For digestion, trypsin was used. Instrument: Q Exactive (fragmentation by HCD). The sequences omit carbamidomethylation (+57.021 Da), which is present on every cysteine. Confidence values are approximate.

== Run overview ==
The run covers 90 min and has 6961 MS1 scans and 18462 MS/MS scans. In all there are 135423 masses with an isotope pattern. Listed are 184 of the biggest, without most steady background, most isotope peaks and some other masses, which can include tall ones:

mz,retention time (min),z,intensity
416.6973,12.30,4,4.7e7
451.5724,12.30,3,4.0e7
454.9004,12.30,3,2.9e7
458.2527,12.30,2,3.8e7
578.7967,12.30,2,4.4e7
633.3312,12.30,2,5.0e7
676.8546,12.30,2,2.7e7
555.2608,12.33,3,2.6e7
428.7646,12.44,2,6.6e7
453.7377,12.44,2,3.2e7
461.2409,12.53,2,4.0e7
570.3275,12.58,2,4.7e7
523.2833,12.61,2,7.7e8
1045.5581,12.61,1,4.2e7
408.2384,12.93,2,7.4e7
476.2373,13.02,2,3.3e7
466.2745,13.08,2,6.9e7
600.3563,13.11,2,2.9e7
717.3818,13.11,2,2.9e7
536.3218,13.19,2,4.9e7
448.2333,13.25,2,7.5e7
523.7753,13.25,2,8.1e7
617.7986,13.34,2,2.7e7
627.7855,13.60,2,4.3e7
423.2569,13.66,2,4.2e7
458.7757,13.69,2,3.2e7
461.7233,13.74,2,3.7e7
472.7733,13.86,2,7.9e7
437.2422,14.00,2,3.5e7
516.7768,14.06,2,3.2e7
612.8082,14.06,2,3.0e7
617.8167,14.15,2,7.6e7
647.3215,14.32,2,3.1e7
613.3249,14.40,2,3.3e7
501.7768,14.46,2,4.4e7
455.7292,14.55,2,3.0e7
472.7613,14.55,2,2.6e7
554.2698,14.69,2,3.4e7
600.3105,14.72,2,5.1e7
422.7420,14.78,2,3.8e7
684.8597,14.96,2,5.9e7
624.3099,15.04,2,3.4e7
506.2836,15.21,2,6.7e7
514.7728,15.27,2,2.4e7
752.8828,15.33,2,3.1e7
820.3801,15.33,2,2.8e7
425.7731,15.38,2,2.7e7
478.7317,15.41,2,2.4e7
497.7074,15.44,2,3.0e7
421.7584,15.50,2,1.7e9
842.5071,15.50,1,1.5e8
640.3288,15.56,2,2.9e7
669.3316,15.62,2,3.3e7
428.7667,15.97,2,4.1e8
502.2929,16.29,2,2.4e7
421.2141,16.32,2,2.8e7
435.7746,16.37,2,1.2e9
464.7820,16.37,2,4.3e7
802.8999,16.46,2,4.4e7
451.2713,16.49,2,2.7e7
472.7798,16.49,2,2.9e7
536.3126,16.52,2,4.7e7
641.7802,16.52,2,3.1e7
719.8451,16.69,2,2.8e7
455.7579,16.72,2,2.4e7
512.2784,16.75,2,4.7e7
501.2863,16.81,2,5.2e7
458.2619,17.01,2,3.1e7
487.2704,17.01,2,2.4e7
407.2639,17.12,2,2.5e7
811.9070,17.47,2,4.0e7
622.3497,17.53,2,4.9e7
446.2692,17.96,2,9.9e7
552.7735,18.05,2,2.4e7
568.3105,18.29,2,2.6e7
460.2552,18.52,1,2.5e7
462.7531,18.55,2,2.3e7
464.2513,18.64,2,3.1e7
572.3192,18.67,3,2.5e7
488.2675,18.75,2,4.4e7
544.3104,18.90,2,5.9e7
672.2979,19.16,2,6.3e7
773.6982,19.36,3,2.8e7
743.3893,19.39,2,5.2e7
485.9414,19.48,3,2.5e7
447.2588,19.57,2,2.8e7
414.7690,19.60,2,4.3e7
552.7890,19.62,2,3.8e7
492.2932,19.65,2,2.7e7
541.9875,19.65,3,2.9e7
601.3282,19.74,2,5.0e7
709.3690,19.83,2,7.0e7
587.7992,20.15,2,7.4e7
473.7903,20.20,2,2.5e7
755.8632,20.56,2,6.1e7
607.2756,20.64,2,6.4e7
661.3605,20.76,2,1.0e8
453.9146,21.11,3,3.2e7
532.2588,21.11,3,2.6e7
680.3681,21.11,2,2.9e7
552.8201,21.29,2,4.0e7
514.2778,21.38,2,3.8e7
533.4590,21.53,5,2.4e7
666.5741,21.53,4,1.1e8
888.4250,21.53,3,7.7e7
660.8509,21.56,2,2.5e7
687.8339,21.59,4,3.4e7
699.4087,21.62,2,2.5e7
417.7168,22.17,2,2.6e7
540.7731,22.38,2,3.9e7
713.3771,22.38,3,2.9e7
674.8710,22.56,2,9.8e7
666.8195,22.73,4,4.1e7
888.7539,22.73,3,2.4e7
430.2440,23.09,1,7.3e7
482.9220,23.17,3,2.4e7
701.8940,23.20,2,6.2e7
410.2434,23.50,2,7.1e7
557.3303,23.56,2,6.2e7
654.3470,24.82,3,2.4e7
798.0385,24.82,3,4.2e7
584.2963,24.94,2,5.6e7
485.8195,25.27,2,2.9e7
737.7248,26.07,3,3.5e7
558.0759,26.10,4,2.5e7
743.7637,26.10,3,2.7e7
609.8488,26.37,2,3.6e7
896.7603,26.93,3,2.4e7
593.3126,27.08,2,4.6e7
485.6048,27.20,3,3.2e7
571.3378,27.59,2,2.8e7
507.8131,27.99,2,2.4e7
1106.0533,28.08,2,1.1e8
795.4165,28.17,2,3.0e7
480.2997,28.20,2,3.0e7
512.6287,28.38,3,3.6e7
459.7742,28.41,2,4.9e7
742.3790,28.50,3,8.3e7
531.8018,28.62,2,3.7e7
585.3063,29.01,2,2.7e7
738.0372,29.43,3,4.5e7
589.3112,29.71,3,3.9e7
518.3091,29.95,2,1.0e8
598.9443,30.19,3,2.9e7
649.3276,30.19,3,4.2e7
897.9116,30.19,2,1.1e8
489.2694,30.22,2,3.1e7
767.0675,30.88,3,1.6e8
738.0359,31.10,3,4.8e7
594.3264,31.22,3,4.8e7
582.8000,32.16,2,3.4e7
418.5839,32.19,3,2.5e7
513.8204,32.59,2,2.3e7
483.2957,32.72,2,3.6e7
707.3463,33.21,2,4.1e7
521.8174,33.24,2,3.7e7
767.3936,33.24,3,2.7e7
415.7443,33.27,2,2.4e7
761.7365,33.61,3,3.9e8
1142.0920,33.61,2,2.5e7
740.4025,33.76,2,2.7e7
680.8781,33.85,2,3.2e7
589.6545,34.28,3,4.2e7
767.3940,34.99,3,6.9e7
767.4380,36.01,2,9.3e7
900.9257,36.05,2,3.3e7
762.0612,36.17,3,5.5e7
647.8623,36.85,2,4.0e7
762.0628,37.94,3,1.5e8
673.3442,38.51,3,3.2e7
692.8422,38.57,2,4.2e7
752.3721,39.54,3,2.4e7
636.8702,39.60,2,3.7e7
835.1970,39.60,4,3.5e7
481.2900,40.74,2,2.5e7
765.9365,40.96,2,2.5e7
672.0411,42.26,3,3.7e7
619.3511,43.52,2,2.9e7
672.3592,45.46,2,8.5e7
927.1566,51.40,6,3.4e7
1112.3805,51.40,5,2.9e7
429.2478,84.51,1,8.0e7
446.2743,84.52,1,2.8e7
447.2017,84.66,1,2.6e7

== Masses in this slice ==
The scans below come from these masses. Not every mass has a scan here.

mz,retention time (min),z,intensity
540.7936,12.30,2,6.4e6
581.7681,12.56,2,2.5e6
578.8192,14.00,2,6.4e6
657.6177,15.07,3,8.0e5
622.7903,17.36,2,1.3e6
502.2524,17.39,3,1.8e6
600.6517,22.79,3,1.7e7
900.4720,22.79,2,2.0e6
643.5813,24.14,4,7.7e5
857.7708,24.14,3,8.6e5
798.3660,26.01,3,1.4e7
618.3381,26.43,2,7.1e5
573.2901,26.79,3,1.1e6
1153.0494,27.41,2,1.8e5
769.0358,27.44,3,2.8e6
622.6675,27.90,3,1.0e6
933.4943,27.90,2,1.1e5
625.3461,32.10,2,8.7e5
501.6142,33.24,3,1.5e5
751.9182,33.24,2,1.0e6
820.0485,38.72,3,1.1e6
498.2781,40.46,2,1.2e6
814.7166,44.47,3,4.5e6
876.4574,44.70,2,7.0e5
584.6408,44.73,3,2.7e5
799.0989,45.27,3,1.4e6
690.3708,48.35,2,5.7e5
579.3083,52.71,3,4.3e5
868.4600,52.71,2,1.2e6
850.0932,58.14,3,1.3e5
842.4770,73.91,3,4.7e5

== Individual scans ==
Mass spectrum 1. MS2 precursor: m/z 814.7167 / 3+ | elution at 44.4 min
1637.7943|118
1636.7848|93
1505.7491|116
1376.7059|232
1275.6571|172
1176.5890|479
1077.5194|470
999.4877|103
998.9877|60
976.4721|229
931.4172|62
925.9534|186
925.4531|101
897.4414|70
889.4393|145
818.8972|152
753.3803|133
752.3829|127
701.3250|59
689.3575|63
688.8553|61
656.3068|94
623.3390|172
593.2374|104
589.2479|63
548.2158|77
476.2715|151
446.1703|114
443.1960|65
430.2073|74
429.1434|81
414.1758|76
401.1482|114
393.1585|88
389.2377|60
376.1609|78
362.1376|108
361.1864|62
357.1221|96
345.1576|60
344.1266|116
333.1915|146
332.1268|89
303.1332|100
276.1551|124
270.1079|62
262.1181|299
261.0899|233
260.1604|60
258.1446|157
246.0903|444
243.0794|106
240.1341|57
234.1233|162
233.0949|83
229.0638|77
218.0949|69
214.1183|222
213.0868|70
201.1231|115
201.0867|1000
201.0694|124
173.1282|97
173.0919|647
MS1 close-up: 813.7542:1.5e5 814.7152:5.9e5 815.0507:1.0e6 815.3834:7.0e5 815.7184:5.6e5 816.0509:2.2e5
Fragment ions:
mz,ion
173.0919,a2
173.1282,int. TV-CO
201.0867,b2
201.1231,int. TV
214.1183,int. GGV
218.0949,int. MN-CO
233.0949,int. EM-CO
234.1233,int. NF-CO
243.0794,int. EM-H2O
246.0903,int. MN
258.1446,y2-H2O
261.0899,int. EM
262.1181,int. NF
276.1551,y2
332.1268,b3
344.1266,int. MET-H2O
345.1576,int. GGVM
361.1864,int. FGGV
362.1376,int. MET
376.1609,int. NFGG
389.2377,y3
393.1585,int. MNF
414.1758,int. HEF
429.1434,b4-NH3
446.1703,b4
476.2715,y4
593.2374,b5
623.3390,y5
688.8553,y12^2
689.3575,y12^2 M+1
752.3829,y6
753.3803,y13^2
818.8972,y14^2
889.4393,y7
925.4531,y17^2
925.9534,y17^2 M+1
976.4721,y8
998.9877,y18^2
999.4877,y18^2 M+1
1077.5194,y9
1176.5890,y10
1275.6571,y11
1376.7059,y12
1505.7491,y13
1636.7848,y14
1637.7943,y14 M+1
Candidate: AEMNFGGVMETVVTSHEFSLEK - very high, 99%

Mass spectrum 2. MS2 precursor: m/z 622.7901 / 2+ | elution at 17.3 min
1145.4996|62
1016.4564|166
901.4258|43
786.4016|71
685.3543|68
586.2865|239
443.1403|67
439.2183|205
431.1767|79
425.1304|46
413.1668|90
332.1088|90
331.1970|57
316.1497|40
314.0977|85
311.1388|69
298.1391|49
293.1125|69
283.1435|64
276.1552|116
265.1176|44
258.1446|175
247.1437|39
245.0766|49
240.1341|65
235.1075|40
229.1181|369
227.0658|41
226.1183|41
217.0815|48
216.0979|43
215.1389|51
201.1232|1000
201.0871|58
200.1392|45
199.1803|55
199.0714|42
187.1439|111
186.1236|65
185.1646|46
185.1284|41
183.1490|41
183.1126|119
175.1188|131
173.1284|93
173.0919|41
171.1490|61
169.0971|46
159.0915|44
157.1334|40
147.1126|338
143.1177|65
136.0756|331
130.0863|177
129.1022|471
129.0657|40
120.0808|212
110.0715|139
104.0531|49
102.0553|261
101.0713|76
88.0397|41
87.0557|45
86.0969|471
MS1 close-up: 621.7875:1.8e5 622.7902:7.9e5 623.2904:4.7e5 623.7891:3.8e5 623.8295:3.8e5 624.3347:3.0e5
Fragment ions:
mz,ion
88.0397,imm. D
102.0553,imm. E
120.0808,imm. F
129.1022,y1-H2O
130.0863,y1-NH3
136.0756,imm. Y
147.1126,y1
199.0714,int. DT-H2O
201.1232,a2
217.0815,int. DT
227.0658,int. ED-H2O
229.1181,b2
245.0766,int. ED
247.1437,int. VF
258.1446,y2-H2O
265.1176,int. YE-CO
276.1552,y2
283.1435,int. FY-CO
293.1125,int. YE
311.1388,int. FY
314.0977,int. DDT-H2O
316.1497,a3
332.1088,int. DDT
431.1767,int. DDTV
439.2183,y3
586.2865,y4
685.3543,y5
786.4016,y6
901.4258,y7
1016.4564,y8
1145.4996,y9
Candidate: VEDDTVFYEK - very high, 99%

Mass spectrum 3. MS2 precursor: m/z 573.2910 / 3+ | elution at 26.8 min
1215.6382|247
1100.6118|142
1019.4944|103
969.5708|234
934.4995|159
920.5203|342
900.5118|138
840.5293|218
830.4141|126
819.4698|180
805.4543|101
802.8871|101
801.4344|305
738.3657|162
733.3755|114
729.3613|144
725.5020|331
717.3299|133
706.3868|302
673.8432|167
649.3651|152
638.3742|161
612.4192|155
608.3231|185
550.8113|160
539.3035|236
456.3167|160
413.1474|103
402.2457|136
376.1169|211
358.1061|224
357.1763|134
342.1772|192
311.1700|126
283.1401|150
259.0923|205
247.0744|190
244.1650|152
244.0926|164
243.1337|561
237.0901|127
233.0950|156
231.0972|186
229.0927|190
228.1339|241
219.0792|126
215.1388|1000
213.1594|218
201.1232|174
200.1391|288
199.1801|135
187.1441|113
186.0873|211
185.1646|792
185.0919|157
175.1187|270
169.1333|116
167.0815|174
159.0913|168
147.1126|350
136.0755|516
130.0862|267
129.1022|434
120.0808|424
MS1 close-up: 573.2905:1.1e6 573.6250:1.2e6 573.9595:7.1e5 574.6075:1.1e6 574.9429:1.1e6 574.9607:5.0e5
Fragment ions:
mz,ion
129.1022,y1-H2O
130.0862,y1-NH3
147.1126,y1
215.1388,a2
243.1337,b2
358.1061,int. EMD-H2O
376.1169,int. EMD
456.3167,y4
550.8113,y9^2
608.3231,y10^2
612.4192,y5
673.8432,y11^2
725.5020,y6
729.3613,y12-H2O^2
738.3657,y12^2
802.8871,y13^2
840.5293,y7
969.5708,y8
1100.6118,y9
1215.6382,y10
Candidate: IEEMDMEDIRPLVK - very high, 99%

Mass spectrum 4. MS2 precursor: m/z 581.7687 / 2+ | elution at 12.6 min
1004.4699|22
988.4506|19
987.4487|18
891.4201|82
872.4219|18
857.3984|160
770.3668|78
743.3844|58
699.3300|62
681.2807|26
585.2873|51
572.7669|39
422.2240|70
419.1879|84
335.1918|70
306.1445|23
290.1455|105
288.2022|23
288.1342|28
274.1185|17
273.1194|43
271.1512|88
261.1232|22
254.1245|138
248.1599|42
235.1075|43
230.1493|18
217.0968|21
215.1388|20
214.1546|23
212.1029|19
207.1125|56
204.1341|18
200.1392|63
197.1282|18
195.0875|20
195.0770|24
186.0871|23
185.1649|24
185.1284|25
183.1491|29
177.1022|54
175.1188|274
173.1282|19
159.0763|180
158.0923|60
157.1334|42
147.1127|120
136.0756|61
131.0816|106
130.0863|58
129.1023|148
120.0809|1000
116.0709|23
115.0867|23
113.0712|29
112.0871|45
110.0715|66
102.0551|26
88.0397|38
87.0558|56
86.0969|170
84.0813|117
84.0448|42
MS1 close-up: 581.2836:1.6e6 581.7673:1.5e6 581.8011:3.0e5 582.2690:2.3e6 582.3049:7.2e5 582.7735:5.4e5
Fragment ions:
mz,ion
84.0813,imm. K-NH3
87.0558,imm. N
120.0809,imm. F
129.1023,y1-H2O
130.0863,y1-NH3
131.0816,a2
136.0756,imm. Y
147.1127,y1
158.0923,int. AN-CO
159.0763,b2
186.0871,int. AN
207.1125,int. FS-CO
217.0968,int. FS-H2O
230.1493,y2-H2O
235.1075,int. FS
248.1599,y2
273.1194,int. SAN
288.1342,b3-H2O
306.1445,b3
335.1918,y3
422.2240,y4
572.7669,p-H2O^2
585.2873,y5
699.3300,y6
770.3668,y7
857.3984,y8
987.4487,y9-NH3
988.4506,y9-NH3 M+1
1004.4699,y9
Candidate: TGFSANYSSTK - high, 90%
Likely interfering peptide: NRPIFDEDR [z=2] - y1 175.1188, b2 271.1512, y2 290.1455, y3 419.1879, y5 681.2807, b6 743.3844, b7 872.4219, y7 891.4201

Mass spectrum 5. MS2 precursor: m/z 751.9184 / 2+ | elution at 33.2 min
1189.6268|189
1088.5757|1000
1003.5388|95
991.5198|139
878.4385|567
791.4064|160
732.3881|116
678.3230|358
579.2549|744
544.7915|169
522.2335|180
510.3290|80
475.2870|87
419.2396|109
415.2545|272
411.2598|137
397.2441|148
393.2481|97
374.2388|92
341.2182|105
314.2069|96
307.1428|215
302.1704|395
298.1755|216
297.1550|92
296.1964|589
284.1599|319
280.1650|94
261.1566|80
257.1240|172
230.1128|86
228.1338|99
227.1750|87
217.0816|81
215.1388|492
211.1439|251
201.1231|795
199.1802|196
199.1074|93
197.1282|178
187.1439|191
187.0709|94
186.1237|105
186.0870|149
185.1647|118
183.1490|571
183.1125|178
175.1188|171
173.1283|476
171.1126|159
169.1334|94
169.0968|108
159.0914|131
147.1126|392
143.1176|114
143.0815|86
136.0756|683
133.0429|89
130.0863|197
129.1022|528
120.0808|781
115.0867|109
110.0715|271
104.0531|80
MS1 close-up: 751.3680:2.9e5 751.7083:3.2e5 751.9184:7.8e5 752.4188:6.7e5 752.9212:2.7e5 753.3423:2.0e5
Fragment ions:
mz,ion
129.1022,y1-H2O
130.0863,y1-NH3
133.0429,imm. C(cam)
147.1126,y1
171.1126,int. TP-CO
173.1283,a2
183.1125,b2-H2O
183.1490,int. PI-CO
187.1439,int. IT-CO
197.1282,int. IT-H2O
199.1074,int. TP
201.1231,b2
211.1439,int. PI
215.1388,int. IT
280.1650,int. PIS-H2O
284.1599,int. SIT-H2O
296.1964,b3-H2O
298.1755,int. PIS
302.1704,int. SIT
307.1428,y2
314.2069,b3
397.2441,b4-H2O
411.2598,int. PISL
415.2545,b4
510.3290,int. PISLV
522.2335,y5
544.7915,y11^2
579.2549,y6
678.3230,y7
791.4064,y8
878.4385,y9
991.5198,y10
1088.5757,y11
1189.6268,y12
Candidate: ISITPISLVGGSACK - very high, 99%

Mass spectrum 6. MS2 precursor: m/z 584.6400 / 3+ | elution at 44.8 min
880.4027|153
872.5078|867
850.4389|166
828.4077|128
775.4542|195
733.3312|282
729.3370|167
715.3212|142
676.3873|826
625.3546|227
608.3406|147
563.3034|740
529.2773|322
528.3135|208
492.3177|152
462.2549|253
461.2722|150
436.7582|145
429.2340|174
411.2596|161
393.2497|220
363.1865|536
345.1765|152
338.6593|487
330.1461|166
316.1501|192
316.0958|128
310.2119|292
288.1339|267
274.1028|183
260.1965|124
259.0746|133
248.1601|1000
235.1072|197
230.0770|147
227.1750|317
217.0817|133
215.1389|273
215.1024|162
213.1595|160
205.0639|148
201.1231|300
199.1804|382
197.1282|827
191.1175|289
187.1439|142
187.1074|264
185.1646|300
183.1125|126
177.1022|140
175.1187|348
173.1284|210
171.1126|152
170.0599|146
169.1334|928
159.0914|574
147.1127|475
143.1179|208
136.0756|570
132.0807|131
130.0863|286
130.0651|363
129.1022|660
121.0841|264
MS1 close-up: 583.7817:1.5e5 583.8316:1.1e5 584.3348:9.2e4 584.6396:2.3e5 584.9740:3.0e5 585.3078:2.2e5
Fragment ions:
mz,ion
129.1022,y1-H2O
130.0863,y1-NH3
147.1127,y1
159.0914,imm. W
248.1601,y2
288.1339,b2
310.2119,int. PVI
316.1501,int. TVD
345.1765,y3-H2O
363.1865,y3
411.2596,int. PVIT
429.2340,int. ITVD
436.7582,y8^2
462.2549,y4
529.2773,b4
563.3034,y5
625.3546,int. PVITVD
676.3873,y6
715.3212,b6-H2O
733.3312,b6
775.4542,y7
872.5078,y8
880.4027,b7
Candidate: WTLQM(ox)GFPVITVDTK - very high, 99%

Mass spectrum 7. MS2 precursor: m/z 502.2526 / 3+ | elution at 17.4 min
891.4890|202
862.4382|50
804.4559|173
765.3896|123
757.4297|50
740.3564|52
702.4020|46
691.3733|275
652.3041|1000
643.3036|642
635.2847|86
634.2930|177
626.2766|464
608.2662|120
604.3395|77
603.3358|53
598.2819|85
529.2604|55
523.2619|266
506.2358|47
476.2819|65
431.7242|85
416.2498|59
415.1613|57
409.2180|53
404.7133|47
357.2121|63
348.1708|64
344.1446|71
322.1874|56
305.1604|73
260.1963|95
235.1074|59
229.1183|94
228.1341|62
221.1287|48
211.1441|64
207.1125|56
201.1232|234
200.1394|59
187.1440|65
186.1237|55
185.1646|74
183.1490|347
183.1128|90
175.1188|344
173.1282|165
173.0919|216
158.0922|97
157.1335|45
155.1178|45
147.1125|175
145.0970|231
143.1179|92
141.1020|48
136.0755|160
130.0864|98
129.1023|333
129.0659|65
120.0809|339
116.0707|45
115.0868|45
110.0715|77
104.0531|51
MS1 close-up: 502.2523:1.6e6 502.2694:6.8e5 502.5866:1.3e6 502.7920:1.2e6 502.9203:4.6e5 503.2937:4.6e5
Fragment ions:
mz,ion
120.0809,imm. F
158.0922,y1-NH3
175.1188,y1
183.1490,int. PI-CO
201.1232,int. DL-CO
207.1125,int. SF-CO
211.1441,int. PI
229.1183,int. DL
235.1074,int. SF
305.1604,y2-NH3
322.1874,y2
344.1446,int. DLD
357.2121,b3
409.2180,y3
431.7242,y7^2
506.2358,y4-NH3
523.2619,y4
529.2604,b5
626.2766,b6-NH3
634.2930,y5-H2O
643.3036,b6
652.3041,y5
740.3564,b7
765.3896,y6
862.4382,y7
Candidate: KDLDGNPIENSFR - very high, 99%

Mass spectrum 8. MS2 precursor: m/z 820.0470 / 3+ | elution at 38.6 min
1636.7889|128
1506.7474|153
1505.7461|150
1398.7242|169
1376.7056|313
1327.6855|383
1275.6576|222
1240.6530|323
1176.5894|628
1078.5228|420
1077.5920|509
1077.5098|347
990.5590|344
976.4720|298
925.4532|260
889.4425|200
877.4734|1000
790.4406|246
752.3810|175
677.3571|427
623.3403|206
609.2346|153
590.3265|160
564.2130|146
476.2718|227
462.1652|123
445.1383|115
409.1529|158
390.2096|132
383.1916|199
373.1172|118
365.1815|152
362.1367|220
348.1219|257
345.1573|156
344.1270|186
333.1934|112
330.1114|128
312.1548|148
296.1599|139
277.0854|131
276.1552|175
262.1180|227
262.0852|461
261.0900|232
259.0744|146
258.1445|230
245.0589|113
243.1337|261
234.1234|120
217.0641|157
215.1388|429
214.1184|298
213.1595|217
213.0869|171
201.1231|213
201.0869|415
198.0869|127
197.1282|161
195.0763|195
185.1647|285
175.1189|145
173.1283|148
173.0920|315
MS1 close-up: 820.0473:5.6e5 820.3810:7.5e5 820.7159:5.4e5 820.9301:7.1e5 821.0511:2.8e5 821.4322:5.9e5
Relative to scan 1, the neutral mass is about 15.99 Da heavier. Recurring here: that scan's y7, y8, y10, y11, y12, y13, y14 and y17^2. Moved by the same mass: that scan's b3 to 348.1219, b4 to 462.1652, b5 to 609.2346.
Fragment ions:
mz,ion
173.0920,a2
201.0869,b2
214.1184,int. GGV
258.1445,y2-H2O
262.1180,int. FGG
276.1552,y2
330.1114,b3-H2O
344.1270,int. MET-H2O
345.1573,int. GGVM
348.1219,b3
362.1367,int. MET
409.1529,int. M(ox)NF
445.1383,b4-NH3
462.1652,b4
476.2718,y4
609.2346,b5
623.3403,y5
752.3810,y6
889.4425,y7
925.4532,y17^2
976.4720,y8
1176.5894,y10
1275.6576,y11
1376.7056,y12
1505.7461,y13
1506.7474,y13 M+1
1636.7889,y14
Candidate: AEM(ox)NFGGVMETVVTSHEFSLEK - very high, 99%
Likely interfering peptide: ELASYSISLSSLTGGR [z=2] - y1 175.1189, b2 243.1337, y4 390.2096, y6 590.3265, y7 677.3571, y8 790.4406, y9 877.4734, y10 990.5590, y11 1077.5920, y12 1240.6530, y13 1327.6855, y14 1398.7242

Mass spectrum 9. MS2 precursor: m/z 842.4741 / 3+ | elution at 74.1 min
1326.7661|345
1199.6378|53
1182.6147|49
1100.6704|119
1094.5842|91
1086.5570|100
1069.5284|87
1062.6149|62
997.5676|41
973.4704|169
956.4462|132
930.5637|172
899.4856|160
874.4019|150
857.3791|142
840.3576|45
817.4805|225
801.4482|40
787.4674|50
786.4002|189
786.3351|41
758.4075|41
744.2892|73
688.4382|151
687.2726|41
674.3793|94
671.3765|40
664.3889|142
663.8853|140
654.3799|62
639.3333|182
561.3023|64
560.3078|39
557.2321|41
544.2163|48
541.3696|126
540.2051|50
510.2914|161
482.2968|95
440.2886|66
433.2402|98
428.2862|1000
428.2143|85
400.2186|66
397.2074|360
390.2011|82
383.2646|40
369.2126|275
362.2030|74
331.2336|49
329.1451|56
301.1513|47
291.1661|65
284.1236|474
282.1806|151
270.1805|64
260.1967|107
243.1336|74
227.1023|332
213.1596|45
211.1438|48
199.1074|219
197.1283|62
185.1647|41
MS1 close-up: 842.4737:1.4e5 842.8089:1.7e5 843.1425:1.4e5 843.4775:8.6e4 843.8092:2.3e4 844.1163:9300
Fragment ions:
mz,ion
185.1647,int. LV-CO
199.1074,int. PE-CO
211.1438,int. IP
213.1596,int. LV
227.1023,int. PE
243.1336,int. IE
260.1967,y2
270.1805,int. GLV
282.1806,int. IPA
284.1236,int. PEG
301.1513,a4
329.1451,b4
331.2336,y3
383.2646,int. GLVL
390.2011,int. IEF
397.2074,int. IPEG
428.2862,y4
510.2914,int. PEGLI
540.2051,b6-NH3
541.3696,y5
557.2321,b6
639.3333,int. PEGLIE
663.8853,y12^2
664.3889,y12^2 M+1
687.2726,b7-NH3
688.4382,y6
744.2892,b8-NH3
817.4805,y7
857.3791,b9-NH3
874.4019,b9
930.5637,y8
956.4462,b10-NH3
973.4704,b10
1069.5284,b11-NH3
1086.5570,b11
1100.6704,y10
1182.6147,b12-NH3
1199.6378,b12
1326.7661,y12
Candidate: AAEGNNFGLVLIPEGLIEFIPAIK - moderate, 75%

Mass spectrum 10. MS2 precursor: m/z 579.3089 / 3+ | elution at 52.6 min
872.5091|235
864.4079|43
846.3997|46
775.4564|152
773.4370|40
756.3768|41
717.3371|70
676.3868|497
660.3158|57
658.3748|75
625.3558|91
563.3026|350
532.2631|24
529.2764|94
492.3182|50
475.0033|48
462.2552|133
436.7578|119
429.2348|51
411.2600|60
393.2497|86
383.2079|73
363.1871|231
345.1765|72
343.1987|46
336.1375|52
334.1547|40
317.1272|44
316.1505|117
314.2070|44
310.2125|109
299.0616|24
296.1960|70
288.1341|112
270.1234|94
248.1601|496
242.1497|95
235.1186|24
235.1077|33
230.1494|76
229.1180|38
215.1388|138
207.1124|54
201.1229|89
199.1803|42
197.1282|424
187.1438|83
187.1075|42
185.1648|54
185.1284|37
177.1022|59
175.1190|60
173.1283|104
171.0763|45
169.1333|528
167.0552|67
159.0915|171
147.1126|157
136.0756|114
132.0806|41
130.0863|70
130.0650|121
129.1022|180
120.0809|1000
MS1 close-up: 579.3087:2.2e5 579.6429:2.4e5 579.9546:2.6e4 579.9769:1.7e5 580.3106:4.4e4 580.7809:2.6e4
Against scan 6, the neutral mass is about 15.99 Da lighter. Shared peaks include scan 6's y2, y3, y4, y5, y6, y7, y8 and y8^2. Shifted by that mass: scan 6's b6 to 717.3371, b7 to 864.4079.
Fragment ions:
mz,ion
120.0809,imm. F
129.1022,y1-H2O
130.0863,y1-NH3
147.1126,y1
159.0915,imm. W
169.1333,int. PV-CO
173.1283,int. TV-CO
187.1438,int. TL-CO
197.1282,int. PV
201.1229,int. TV
215.1388,int. TL
230.1494,y2-H2O
242.1497,int. LQ
248.1601,y2
270.1234,b2-H2O
288.1341,b2
296.1960,int. VIT-H2O
310.2125,int. PVI
314.2070,int. VIT
316.1505,int. TVD
317.1272,int. QMG
336.1375,int. MGF
343.1987,int. TLQ
345.1765,y3-H2O
363.1871,y3
383.2079,b3-H2O
411.2600,int. PVIT
429.2348,int. ITVD
436.7578,y8^2
462.2552,y4
529.2764,b4
563.3026,y5
625.3558,int. PVITVD
658.3748,y6-H2O
660.3158,b5
676.3868,y6
717.3371,b6
775.4564,y7
846.3997,b7-H2O
864.4079,b7
872.5091,y8
Candidate: WTLQMGFPVITVDTK - very high, 99%

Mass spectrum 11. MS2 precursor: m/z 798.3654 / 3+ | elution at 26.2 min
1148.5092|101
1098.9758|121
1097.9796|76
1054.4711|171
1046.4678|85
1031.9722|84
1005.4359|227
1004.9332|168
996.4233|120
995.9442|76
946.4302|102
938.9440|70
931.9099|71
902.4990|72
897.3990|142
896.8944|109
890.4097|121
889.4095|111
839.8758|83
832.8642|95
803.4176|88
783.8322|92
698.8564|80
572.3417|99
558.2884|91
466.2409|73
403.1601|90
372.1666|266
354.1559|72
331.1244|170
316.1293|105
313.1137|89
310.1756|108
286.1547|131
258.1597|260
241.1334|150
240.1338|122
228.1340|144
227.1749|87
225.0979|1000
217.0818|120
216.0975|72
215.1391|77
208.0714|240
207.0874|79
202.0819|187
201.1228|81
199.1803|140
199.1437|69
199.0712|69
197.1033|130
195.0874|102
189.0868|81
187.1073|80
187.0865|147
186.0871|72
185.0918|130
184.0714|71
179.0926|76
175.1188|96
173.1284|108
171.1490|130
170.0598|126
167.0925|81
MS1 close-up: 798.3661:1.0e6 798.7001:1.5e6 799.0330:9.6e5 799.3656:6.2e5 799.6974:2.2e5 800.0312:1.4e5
Fragment ions: none made
Candidate: unassigned

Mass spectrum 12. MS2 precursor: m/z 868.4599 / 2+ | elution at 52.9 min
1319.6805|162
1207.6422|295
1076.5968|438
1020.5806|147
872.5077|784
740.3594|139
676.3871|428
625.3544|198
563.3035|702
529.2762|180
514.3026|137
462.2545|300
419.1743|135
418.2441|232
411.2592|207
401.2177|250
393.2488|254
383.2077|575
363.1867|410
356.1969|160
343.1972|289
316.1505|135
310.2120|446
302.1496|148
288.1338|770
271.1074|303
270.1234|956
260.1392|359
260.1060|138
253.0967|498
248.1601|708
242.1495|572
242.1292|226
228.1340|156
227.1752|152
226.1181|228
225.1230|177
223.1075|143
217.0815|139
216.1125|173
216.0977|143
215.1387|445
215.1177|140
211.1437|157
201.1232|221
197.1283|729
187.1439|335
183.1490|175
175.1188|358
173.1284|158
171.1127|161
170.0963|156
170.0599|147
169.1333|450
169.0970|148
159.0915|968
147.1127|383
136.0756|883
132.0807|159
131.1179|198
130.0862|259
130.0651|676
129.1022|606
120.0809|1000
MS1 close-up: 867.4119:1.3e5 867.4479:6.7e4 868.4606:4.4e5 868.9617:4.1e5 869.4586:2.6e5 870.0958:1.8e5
The same neutral mass as scan 10, in a different charge state and at about the same time. The peaks in common include scan 10's b4, y1, y2, y3, y4, y5, y6 and y8.
Fragment ions:
mz,ion
120.0809,imm. F
129.1022,y1-H2O
130.0862,y1-NH3
147.1127,y1
159.0915,imm. W
169.1333,int. PV-CO
173.1284,int. TV-CO
187.1439,int. TL-CO
197.1283,int. PV
201.1232,int. TV
215.1387,int. TL
217.0815,int. DT
242.1495,int. LQ
248.1601,y2
260.1060,int. QM
260.1392,a2
270.1234,b2-H2O
288.1338,b2
302.1496,int. GFP
310.2120,int. PVI
316.1505,int. TVD
343.1972,int. TLQ
363.1867,y3
383.2077,b3-H2O
401.2177,b3
411.2592,int. PVIT
462.2545,y4
529.2762,b4
563.3035,y5
625.3544,int. PVITVD
676.3871,y6
872.5077,y8
1076.5968,y10
1207.6422,y11
Candidate: WTLQMGFPVITVDTK - very high, 99%

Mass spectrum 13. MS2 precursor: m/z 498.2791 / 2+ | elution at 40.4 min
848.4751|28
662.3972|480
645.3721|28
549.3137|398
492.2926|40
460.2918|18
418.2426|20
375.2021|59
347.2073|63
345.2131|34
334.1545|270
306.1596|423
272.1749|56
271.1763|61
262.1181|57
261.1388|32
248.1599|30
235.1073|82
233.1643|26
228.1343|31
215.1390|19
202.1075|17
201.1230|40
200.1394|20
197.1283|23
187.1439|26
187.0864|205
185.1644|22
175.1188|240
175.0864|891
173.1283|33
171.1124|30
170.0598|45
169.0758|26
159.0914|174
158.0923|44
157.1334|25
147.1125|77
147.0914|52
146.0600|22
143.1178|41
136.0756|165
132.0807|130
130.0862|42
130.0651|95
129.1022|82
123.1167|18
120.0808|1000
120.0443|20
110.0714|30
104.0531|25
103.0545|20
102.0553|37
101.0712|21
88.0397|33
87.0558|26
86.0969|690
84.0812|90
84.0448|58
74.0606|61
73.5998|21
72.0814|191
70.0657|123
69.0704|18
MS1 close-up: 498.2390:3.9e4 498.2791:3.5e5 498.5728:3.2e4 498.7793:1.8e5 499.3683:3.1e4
Fragment ions:
mz,ion
86.0969,imm. L/I
120.0808,imm. F
143.1178,int. IG-CO
158.0923,y1-NH3
159.0914,imm. W
171.1124,int. IG
175.1188,y1
228.1343,int. IGG
262.1181,int. GGF
271.1763,y2-NH3
306.1596,a2
334.1545,b2
375.2021,int. IGGF
418.2426,y3-NH3
492.2926,y4
549.3137,y5
645.3721,y6-NH3
662.3972,y6
848.4751,y7
Candidate: FWIGGFIR - very high, 99%

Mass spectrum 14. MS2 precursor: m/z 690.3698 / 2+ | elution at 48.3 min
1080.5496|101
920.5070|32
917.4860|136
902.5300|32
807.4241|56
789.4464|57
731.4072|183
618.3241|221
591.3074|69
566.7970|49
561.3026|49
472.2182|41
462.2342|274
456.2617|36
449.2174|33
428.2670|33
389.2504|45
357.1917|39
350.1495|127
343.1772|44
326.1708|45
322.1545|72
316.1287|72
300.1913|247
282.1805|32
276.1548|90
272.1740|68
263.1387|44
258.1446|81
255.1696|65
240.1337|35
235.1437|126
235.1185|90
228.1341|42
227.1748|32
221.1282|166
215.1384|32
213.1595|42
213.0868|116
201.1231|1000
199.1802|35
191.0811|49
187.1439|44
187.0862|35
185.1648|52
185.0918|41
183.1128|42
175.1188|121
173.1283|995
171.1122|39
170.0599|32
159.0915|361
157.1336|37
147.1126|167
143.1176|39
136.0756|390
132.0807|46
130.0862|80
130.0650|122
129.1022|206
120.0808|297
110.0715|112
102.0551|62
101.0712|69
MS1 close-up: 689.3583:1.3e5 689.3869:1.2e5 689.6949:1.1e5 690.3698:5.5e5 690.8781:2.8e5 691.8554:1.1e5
Fragment ions:
mz,ion
102.0551,imm. E
129.1022,y1-H2O
130.0862,y1-NH3
136.0756,imm. Y
143.1176,int. IG-CO
147.1126,y1
159.0915,imm. W
171.1122,int. IG
173.1283,a2
183.1128,b2-H2O
185.1648,int. LV-CO
201.1231,b2
213.1595,int. LV
235.1437,int. VY-CO
258.1446,y2-H2O
263.1387,int. VY
276.1548,y2
282.1805,b3-H2O
300.1913,b3
316.1287,int. WE
322.1545,int. YW-CO
343.1772,int. GVW
350.1495,int. YW
357.1917,int. WIG
449.2174,int. VYW
456.2617,int. WIGV
462.2342,y3
472.2182,int. GVWE
561.3026,y4
618.3241,y5
731.4072,y6
917.4860,y7
1080.5496,y8
Candidate: SLVYWIGVWEK - very high, 99%

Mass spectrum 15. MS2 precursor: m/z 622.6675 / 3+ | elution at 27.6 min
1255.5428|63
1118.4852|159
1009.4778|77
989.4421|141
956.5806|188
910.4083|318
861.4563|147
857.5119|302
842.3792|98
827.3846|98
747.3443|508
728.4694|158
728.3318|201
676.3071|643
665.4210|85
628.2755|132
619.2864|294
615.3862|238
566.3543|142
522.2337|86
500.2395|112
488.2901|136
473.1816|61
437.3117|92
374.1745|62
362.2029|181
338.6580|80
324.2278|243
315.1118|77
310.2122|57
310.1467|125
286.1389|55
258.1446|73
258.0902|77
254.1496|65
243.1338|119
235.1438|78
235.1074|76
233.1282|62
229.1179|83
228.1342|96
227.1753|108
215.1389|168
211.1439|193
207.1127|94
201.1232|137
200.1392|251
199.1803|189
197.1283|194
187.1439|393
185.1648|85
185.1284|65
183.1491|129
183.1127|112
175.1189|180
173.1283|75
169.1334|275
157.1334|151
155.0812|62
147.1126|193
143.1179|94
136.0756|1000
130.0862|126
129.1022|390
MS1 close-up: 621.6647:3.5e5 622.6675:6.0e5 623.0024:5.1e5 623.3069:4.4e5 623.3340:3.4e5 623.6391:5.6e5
Fragment ions:
mz,ion
129.1022,y1-H2O
130.0862,y1-NH3
136.0756,imm. Y
147.1126,y1
155.0812,int. GP
183.1491,int. PL-CO
199.1803,int. LL-CO
201.1232,int. EV-CO
207.1127,int. YA-CO
211.1439,int. PL
215.1389,int. IE-CO
227.1753,int. LL
229.1179,int. EV
235.1074,int. YA
243.1338,int. IE
258.0902,int. PC
258.1446,y2-NH3
310.1467,y5^2
315.1118,int. GPC
324.2278,int. PLL
338.6580,y6^2
362.2029,y3
374.1745,y7^2
437.3117,int. PLLI
473.1816,int. PCSQ
522.2337,y4
566.3543,int. PLLIE
615.3862,b5
619.2864,y5
665.4210,int. PLLIEV
676.3071,y6
728.4694,b6
747.3443,y7
857.5119,b7
910.4083,y8
956.5806,b8
1009.4778,y9
Candidate: KYPLLIEVYAGPCSQK - very high, 99%

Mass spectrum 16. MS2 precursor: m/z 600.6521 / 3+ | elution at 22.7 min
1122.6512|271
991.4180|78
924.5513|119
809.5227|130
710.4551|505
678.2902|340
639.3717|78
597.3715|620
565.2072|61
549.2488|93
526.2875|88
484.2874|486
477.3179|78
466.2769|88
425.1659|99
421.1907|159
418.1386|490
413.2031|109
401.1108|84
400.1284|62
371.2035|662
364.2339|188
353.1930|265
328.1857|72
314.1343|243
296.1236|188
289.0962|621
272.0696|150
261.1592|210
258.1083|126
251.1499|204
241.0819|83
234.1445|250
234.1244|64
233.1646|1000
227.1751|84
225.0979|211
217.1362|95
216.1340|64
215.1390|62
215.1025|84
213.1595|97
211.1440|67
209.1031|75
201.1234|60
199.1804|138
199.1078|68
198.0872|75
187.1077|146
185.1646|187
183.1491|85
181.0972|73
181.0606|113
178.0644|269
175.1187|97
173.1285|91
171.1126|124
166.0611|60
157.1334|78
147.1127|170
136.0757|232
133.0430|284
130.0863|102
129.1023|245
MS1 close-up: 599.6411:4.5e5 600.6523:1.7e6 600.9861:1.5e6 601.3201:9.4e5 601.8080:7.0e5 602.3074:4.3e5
Fragment ions:
mz,ion
129.1023,y1-H2O
130.0863,y1-NH3
133.0430,imm. C(cam)
147.1127,y1
171.1126,int. PT-CO
181.0972,int. PT-H2O
185.1646,int. VI-CO
187.1077,int. DV-CO
199.1078,int. PT
199.1804,int. II-CO
213.1595,int. VI
215.1025,int. DV
216.1340,y2-H2O
225.0979,int. HS
227.1751,int. II
233.1646,a2
234.1445,y2
251.1499,int. IH
258.1083,int. QE
261.1592,b2
289.0962,int. CQ
296.1236,int. PTD-H2O
314.1343,int. PTD
328.1857,int. DVI
353.1930,y3-H2O
364.2339,int. IIH
371.2035,y3
400.1284,int. CQE-H2O
413.2031,int. PTDV
418.1386,int. CQE
421.1907,b3
466.2769,y4-H2O
477.3179,int. IIIH
484.2874,y4
526.2875,int. PTDVI
549.2488,b4
597.3715,y5
639.3717,int. PTDVII
678.2902,b5
710.4551,y6
809.5227,y7
924.5513,y8
991.4180,b8
1122.6512,y10
Candidate: FICQEPTDVIIIHSK - very high, 99%

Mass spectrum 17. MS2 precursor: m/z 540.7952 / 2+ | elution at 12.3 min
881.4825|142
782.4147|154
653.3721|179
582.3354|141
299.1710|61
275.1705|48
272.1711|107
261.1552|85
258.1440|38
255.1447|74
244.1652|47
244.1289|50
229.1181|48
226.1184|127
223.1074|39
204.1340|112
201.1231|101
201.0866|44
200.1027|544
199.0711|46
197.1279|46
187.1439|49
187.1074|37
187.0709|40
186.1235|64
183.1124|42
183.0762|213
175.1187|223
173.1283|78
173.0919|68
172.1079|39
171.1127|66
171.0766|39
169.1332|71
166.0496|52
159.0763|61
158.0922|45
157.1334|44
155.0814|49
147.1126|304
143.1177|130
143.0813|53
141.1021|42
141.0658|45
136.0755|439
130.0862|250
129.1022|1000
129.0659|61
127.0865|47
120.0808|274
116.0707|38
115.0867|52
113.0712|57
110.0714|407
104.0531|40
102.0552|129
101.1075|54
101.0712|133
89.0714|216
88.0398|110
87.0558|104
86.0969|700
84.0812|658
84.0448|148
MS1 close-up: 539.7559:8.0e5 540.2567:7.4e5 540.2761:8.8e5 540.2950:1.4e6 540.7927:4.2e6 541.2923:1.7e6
Fragment ions:
mz,ion
84.0448,imm. E-H2O
101.0712,imm. Q
102.0552,imm. E
158.0922,y1-NH3
172.1079,a2
175.1187,y1
183.0762,b2-NH3
200.1027,b2
255.1447,y2-NH3
272.1711,y2
299.1710,b3
582.3354,y6
653.3721,y7
782.4147,y8
881.4825,y9
Candidate: AQVEAGGPVPR - high, 90%

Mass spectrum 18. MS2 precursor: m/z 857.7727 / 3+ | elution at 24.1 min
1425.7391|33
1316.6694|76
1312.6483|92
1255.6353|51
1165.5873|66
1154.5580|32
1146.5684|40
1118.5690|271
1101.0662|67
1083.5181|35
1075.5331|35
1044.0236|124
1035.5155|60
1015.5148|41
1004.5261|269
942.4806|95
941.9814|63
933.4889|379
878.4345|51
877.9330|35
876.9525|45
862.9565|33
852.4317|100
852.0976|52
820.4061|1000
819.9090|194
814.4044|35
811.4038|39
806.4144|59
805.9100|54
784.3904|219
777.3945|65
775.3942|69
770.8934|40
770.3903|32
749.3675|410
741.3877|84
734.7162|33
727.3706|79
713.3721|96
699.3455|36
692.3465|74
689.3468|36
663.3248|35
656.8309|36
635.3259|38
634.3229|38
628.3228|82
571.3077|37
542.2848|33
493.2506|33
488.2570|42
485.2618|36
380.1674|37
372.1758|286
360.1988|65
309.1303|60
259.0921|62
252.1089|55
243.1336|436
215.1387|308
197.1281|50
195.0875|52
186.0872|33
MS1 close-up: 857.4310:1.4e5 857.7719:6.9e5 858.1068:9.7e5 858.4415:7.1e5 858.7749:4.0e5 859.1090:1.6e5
Fragment ions:
mz,ion
186.0872,int. NA
195.0875,int. GH
215.1387,a2
243.1336,b2
252.1089,int. HN
259.0921,int. EE
309.1303,int. GHN
360.1988,y3
372.1758,b3
380.1674,int. GHNA
485.2618,b4
488.2570,y4
542.2848,b5
628.3228,y12^2
635.3259,y5
656.8309,y13^2
689.3468,b6
692.3465,y6
713.3721,y14^2
727.3706,b13^2
749.3675,y7
784.3904,b14^2
811.4038,b15-NH3^2
819.9090,b15^2
820.4061,y8
852.0976,p-NH3^3
852.4317,p-NH3^3 M+1
877.9330,y17^2
878.4345,y17^2 M+1
933.4889,y9
941.9814,y18^2
942.4806,y18^2 M+1
1004.5261,y10
1015.5148,y19^2
1035.5155,y20-NH3^2
1044.0236,y20^2
1075.5331,b9
1118.5690,y11
1146.5684,b10
1255.6353,y12
1312.6483,y13
1316.6694,b12
1425.7391,y14
Candidate: LEELGFKEEALGHNAIAGGFQGQR - very high, 99%

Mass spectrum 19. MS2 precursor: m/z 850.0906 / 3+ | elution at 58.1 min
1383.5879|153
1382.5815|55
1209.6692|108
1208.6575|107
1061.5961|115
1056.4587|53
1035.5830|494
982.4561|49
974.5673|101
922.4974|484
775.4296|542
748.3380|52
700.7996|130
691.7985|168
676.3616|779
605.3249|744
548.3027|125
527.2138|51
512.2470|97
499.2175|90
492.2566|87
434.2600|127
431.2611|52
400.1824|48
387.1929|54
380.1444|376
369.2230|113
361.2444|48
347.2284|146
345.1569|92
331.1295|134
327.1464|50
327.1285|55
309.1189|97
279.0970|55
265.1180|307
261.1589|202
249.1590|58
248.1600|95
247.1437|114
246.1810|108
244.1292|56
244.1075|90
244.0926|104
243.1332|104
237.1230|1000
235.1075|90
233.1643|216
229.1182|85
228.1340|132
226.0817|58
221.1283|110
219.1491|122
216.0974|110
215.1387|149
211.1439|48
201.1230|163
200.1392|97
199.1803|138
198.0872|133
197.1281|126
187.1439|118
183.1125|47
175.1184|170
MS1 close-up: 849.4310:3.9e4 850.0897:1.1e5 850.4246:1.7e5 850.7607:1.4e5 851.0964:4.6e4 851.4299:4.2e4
Fragment ions:
mz,ion
183.1125,int. TV-H2O
187.1439,int. TI-CO
197.1281,int. TI-H2O
198.0872,int. NT-H2O
201.1230,int. TV
215.1387,int. TI
216.0974,int. NT
219.1491,int. FV-CO
226.0817,int. EN-H2O
228.1340,int. VAG
233.1643,int. LF-CO
235.1075,int. FS
237.1230,a2
243.1332,int. IE
244.0926,int. EN
246.1810,y2
247.1437,int. FV
261.1589,int. LF
265.1180,b2
279.0970,int. YD
347.2284,y3
380.1444,b3
431.2611,int. LFVA
434.2600,y4
499.2175,a4
527.2138,b4
548.3027,y5
605.3249,y6
676.3616,y7
775.4296,y8
922.4974,y9
1035.5830,y10
1056.4587,b9
1382.5815,b12-H2O
Candidate: TYDFSNNTIENTILFVAGNSTVK - very high, 99%

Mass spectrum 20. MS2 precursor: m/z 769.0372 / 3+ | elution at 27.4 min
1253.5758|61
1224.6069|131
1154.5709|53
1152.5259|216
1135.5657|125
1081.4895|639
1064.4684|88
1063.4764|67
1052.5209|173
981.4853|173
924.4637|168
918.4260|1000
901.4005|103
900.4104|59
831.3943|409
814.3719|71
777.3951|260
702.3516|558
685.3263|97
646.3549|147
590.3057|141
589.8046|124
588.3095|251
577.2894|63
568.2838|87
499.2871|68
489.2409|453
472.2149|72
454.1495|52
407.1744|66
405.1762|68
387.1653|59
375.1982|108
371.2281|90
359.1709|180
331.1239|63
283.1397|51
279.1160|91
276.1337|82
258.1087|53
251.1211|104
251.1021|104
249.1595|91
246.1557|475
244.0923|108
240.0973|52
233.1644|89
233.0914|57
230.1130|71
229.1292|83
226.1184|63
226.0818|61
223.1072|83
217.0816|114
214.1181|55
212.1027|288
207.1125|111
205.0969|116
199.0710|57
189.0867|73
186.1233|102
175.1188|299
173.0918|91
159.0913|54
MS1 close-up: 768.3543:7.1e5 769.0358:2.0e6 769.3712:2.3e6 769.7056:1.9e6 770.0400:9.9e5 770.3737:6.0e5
Fragment ions:
mz,ion
173.0918,int. AT
175.1188,y1
186.1233,int. NV-CO
189.0867,int. SE-CO
199.0710,int. SE-H2O
205.0969,int. FG
212.1027,int. GAT-H2O
214.1181,int. NV
217.0816,int. SE
223.1072,int. YS-CO
226.0818,int. EN-H2O
229.1292,y2-NH3
230.1130,int. GAT
233.0914,int. YS-H2O
240.0973,int. EQ-H2O
244.0923,int. EN
246.1557,y2
251.1021,int. YS
251.1211,int. FM-CO
258.1087,int. EQ
276.1337,int. QF
279.1160,int. FM
331.1239,int. SEN
371.2281,b3
375.1982,y3
387.1653,int. EQF-H2O
405.1762,int. EQF
407.1744,int. QFM
472.2149,y4-NH3
489.2409,y4
499.2871,b4
568.2838,b10-H2O^2
577.2894,b10^2
588.3095,y5
646.3549,b5
685.3263,y6-NH3
702.3516,y6
777.3951,b6
814.3719,y7-NH3
831.3943,y7
900.4104,y8-H2O
901.4005,y8-NH3
918.4260,y8
924.4637,b7
981.4853,b8
1052.5209,b9
1063.4764,y9-H2O
1064.4684,y9-NH3
1081.4895,y9
1135.5657,b10-H2O
1152.5259,y10
1224.6069,b11
1253.5758,y11
Candidate: KLEQFMFGATAYSENVNEAR - very high, 99%

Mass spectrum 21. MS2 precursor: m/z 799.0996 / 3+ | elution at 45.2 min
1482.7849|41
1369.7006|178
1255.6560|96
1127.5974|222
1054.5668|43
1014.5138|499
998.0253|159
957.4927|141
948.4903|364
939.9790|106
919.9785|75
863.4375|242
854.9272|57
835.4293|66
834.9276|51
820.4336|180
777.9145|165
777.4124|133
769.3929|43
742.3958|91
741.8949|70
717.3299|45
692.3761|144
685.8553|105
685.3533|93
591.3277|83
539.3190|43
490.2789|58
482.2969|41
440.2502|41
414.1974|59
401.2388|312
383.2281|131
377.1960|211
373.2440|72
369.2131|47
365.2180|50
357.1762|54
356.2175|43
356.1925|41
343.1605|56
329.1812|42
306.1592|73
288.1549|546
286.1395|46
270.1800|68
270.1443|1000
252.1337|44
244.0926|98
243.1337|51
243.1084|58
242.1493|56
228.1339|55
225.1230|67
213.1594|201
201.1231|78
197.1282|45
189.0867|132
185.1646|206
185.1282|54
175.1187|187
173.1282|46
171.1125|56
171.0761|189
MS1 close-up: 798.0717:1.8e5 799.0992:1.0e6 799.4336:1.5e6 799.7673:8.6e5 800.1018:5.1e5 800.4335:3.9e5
Fragment ions:
mz,ion
171.0761,b2-H2O
171.1125,int. GL
173.1282,int. TV-CO
175.1187,y1
185.1282,int. AL
185.1646,int. VL-CO
189.0867,b2
201.1231,int. TV
213.1594,int. VL
228.1339,int. LN
242.1493,int. QL
243.1084,int. NQ
244.0926,int. GDA
270.1443,b3-H2O
270.1800,int. LVG
286.1395,int. LGD
288.1549,b3
306.1592,y2
343.1605,int. GLGD
356.1925,int. LNQ
357.1762,int. LGDA
373.2440,a4
377.1960,y3
383.2281,b4-H2O
401.2388,b4
414.1974,int. DALN
482.2969,b5-H2O
490.2789,y4
539.3190,b6-H2O
591.3277,y5
685.3533,y12^2
685.8553,y12^2 M+1
692.3761,y6
741.8949,y13^2
742.3958,y13^2 M+1
777.4124,y14^2
777.9145,y14^2 M+1
820.4336,y7
834.9276,y15^2
835.4293,y15^2 M+1
854.9272,y16-NH3^2
863.4375,y16^2
919.9785,y17^2
939.9790,y18-NH3^2
948.4903,y18^2
957.4927,y8
998.0253,y19^2
1014.5138,y9
1054.5668,y20^2
1127.5974,y10
1255.6560,y11
1369.7006,y12
1482.7849,y13
Candidate: STVLVGLGDALNQLGHQTTIAMR - very high, 99%

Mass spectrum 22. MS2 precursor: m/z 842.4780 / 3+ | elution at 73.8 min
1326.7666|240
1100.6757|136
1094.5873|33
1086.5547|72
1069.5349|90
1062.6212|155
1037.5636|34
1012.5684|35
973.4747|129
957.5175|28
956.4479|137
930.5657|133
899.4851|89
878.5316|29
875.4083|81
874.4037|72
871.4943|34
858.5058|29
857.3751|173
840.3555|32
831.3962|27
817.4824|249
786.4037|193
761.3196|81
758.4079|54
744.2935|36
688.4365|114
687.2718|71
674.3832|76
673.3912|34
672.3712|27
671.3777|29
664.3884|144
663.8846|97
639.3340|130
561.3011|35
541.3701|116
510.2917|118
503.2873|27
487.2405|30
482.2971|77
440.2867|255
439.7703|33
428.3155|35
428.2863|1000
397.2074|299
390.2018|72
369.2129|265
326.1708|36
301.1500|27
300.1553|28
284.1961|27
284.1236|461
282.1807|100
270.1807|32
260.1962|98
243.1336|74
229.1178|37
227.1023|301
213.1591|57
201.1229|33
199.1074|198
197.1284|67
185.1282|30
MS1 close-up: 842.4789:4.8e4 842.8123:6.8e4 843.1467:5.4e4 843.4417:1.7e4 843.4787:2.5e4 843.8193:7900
Fragment ions:
mz,ion
185.1282,int. AI
199.1074,int. PE-CO
213.1591,int. LV
227.1023,int. PE
243.1336,int. IE
260.1962,y2
270.1807,int. GLV
282.1807,int. IPA
284.1236,int. PEG
284.1961,int. GLI
300.1553,int. EGL
390.2018,int. IEF
397.2074,int. IPEG
428.2863,y4
503.2873,int. LIEF
510.2917,int. PEGLI
541.3701,y5
639.3340,int. PEGLIE
663.8846,y12^2
664.3884,y12^2 M+1
687.2718,b7-NH3
688.4365,y6
744.2935,b8-NH3
761.3196,b8
817.4824,y7
857.3751,b9-NH3
874.4037,b9
930.5657,y8
956.4479,b10-NH3
973.4747,b10
1069.5349,b11-NH3
1086.5547,b11
1100.6757,y10
1326.7666,y12
Candidate: AAEGNNFGLVLIPEGLIEFIPAIK - moderate, 75%

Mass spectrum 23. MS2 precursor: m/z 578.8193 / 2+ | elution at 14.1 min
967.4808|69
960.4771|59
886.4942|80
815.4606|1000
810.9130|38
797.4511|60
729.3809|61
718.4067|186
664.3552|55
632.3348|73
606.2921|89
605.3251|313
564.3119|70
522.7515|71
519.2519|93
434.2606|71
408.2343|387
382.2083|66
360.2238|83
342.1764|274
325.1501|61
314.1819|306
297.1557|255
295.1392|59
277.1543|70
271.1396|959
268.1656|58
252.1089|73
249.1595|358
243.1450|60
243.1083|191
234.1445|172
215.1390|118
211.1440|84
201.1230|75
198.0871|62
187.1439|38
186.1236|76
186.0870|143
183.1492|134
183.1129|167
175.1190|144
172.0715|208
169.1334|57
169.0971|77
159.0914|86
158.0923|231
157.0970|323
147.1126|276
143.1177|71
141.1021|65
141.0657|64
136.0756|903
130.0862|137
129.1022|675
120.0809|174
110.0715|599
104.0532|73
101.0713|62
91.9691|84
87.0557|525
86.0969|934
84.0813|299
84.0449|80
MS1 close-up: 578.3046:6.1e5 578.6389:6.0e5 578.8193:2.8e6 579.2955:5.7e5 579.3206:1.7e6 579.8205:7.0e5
Fragment ions: none made
Candidate: unknown

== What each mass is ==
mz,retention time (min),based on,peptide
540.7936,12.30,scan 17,AQVEAGGPVPR
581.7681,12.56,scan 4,TGFSANYSSTK
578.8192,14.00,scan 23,unlabelled
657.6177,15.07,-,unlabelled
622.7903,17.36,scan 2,VEDDTVFYEK
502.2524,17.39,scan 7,KDLDGNPIENSFR
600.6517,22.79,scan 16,FICQEPTDVIIIHSK
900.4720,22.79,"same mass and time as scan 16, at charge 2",FICQEPTDVIIIHSK
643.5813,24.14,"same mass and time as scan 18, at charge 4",LEELGFKEEALGHNAIAGGFQGQR
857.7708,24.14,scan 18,LEELGFKEEALGHNAIAGGFQGQR
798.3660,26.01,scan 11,unlabelled
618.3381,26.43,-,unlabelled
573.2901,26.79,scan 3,IEEMDMEDIRPLVK
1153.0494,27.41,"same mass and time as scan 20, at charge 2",KLEQFMFGATAYSENVNEAR
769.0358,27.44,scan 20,KLEQFMFGATAYSENVNEAR
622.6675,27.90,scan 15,KYPLLIEVYAGPCSQK
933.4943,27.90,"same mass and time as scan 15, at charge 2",KYPLLIEVYAGPCSQK
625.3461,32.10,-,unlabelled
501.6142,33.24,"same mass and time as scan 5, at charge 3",ISITPISLVGGSACK
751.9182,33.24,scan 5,ISITPISLVGGSACK
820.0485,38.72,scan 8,AEM(ox)NFGGVMETVVTSHEFSLEK
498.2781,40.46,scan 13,FWIGGFIR
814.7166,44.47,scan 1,AEMNFGGVMETVVTSHEFSLEK
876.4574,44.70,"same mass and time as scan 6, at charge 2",WTLQM(ox)GFPVITVDTK
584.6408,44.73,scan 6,WTLQM(ox)GFPVITVDTK
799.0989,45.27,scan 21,STVLVGLGDALNQLGHQTTIAMR
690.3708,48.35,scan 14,SLVYWIGVWEK
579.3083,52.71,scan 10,WTLQMGFPVITVDTK
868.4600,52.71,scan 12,WTLQMGFPVITVDTK
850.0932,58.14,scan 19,TYDFSNNTIENTILFVAGNSTVK
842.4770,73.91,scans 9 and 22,AAEGNNFGLVLIPEGLIEFIPAIK (uncertain)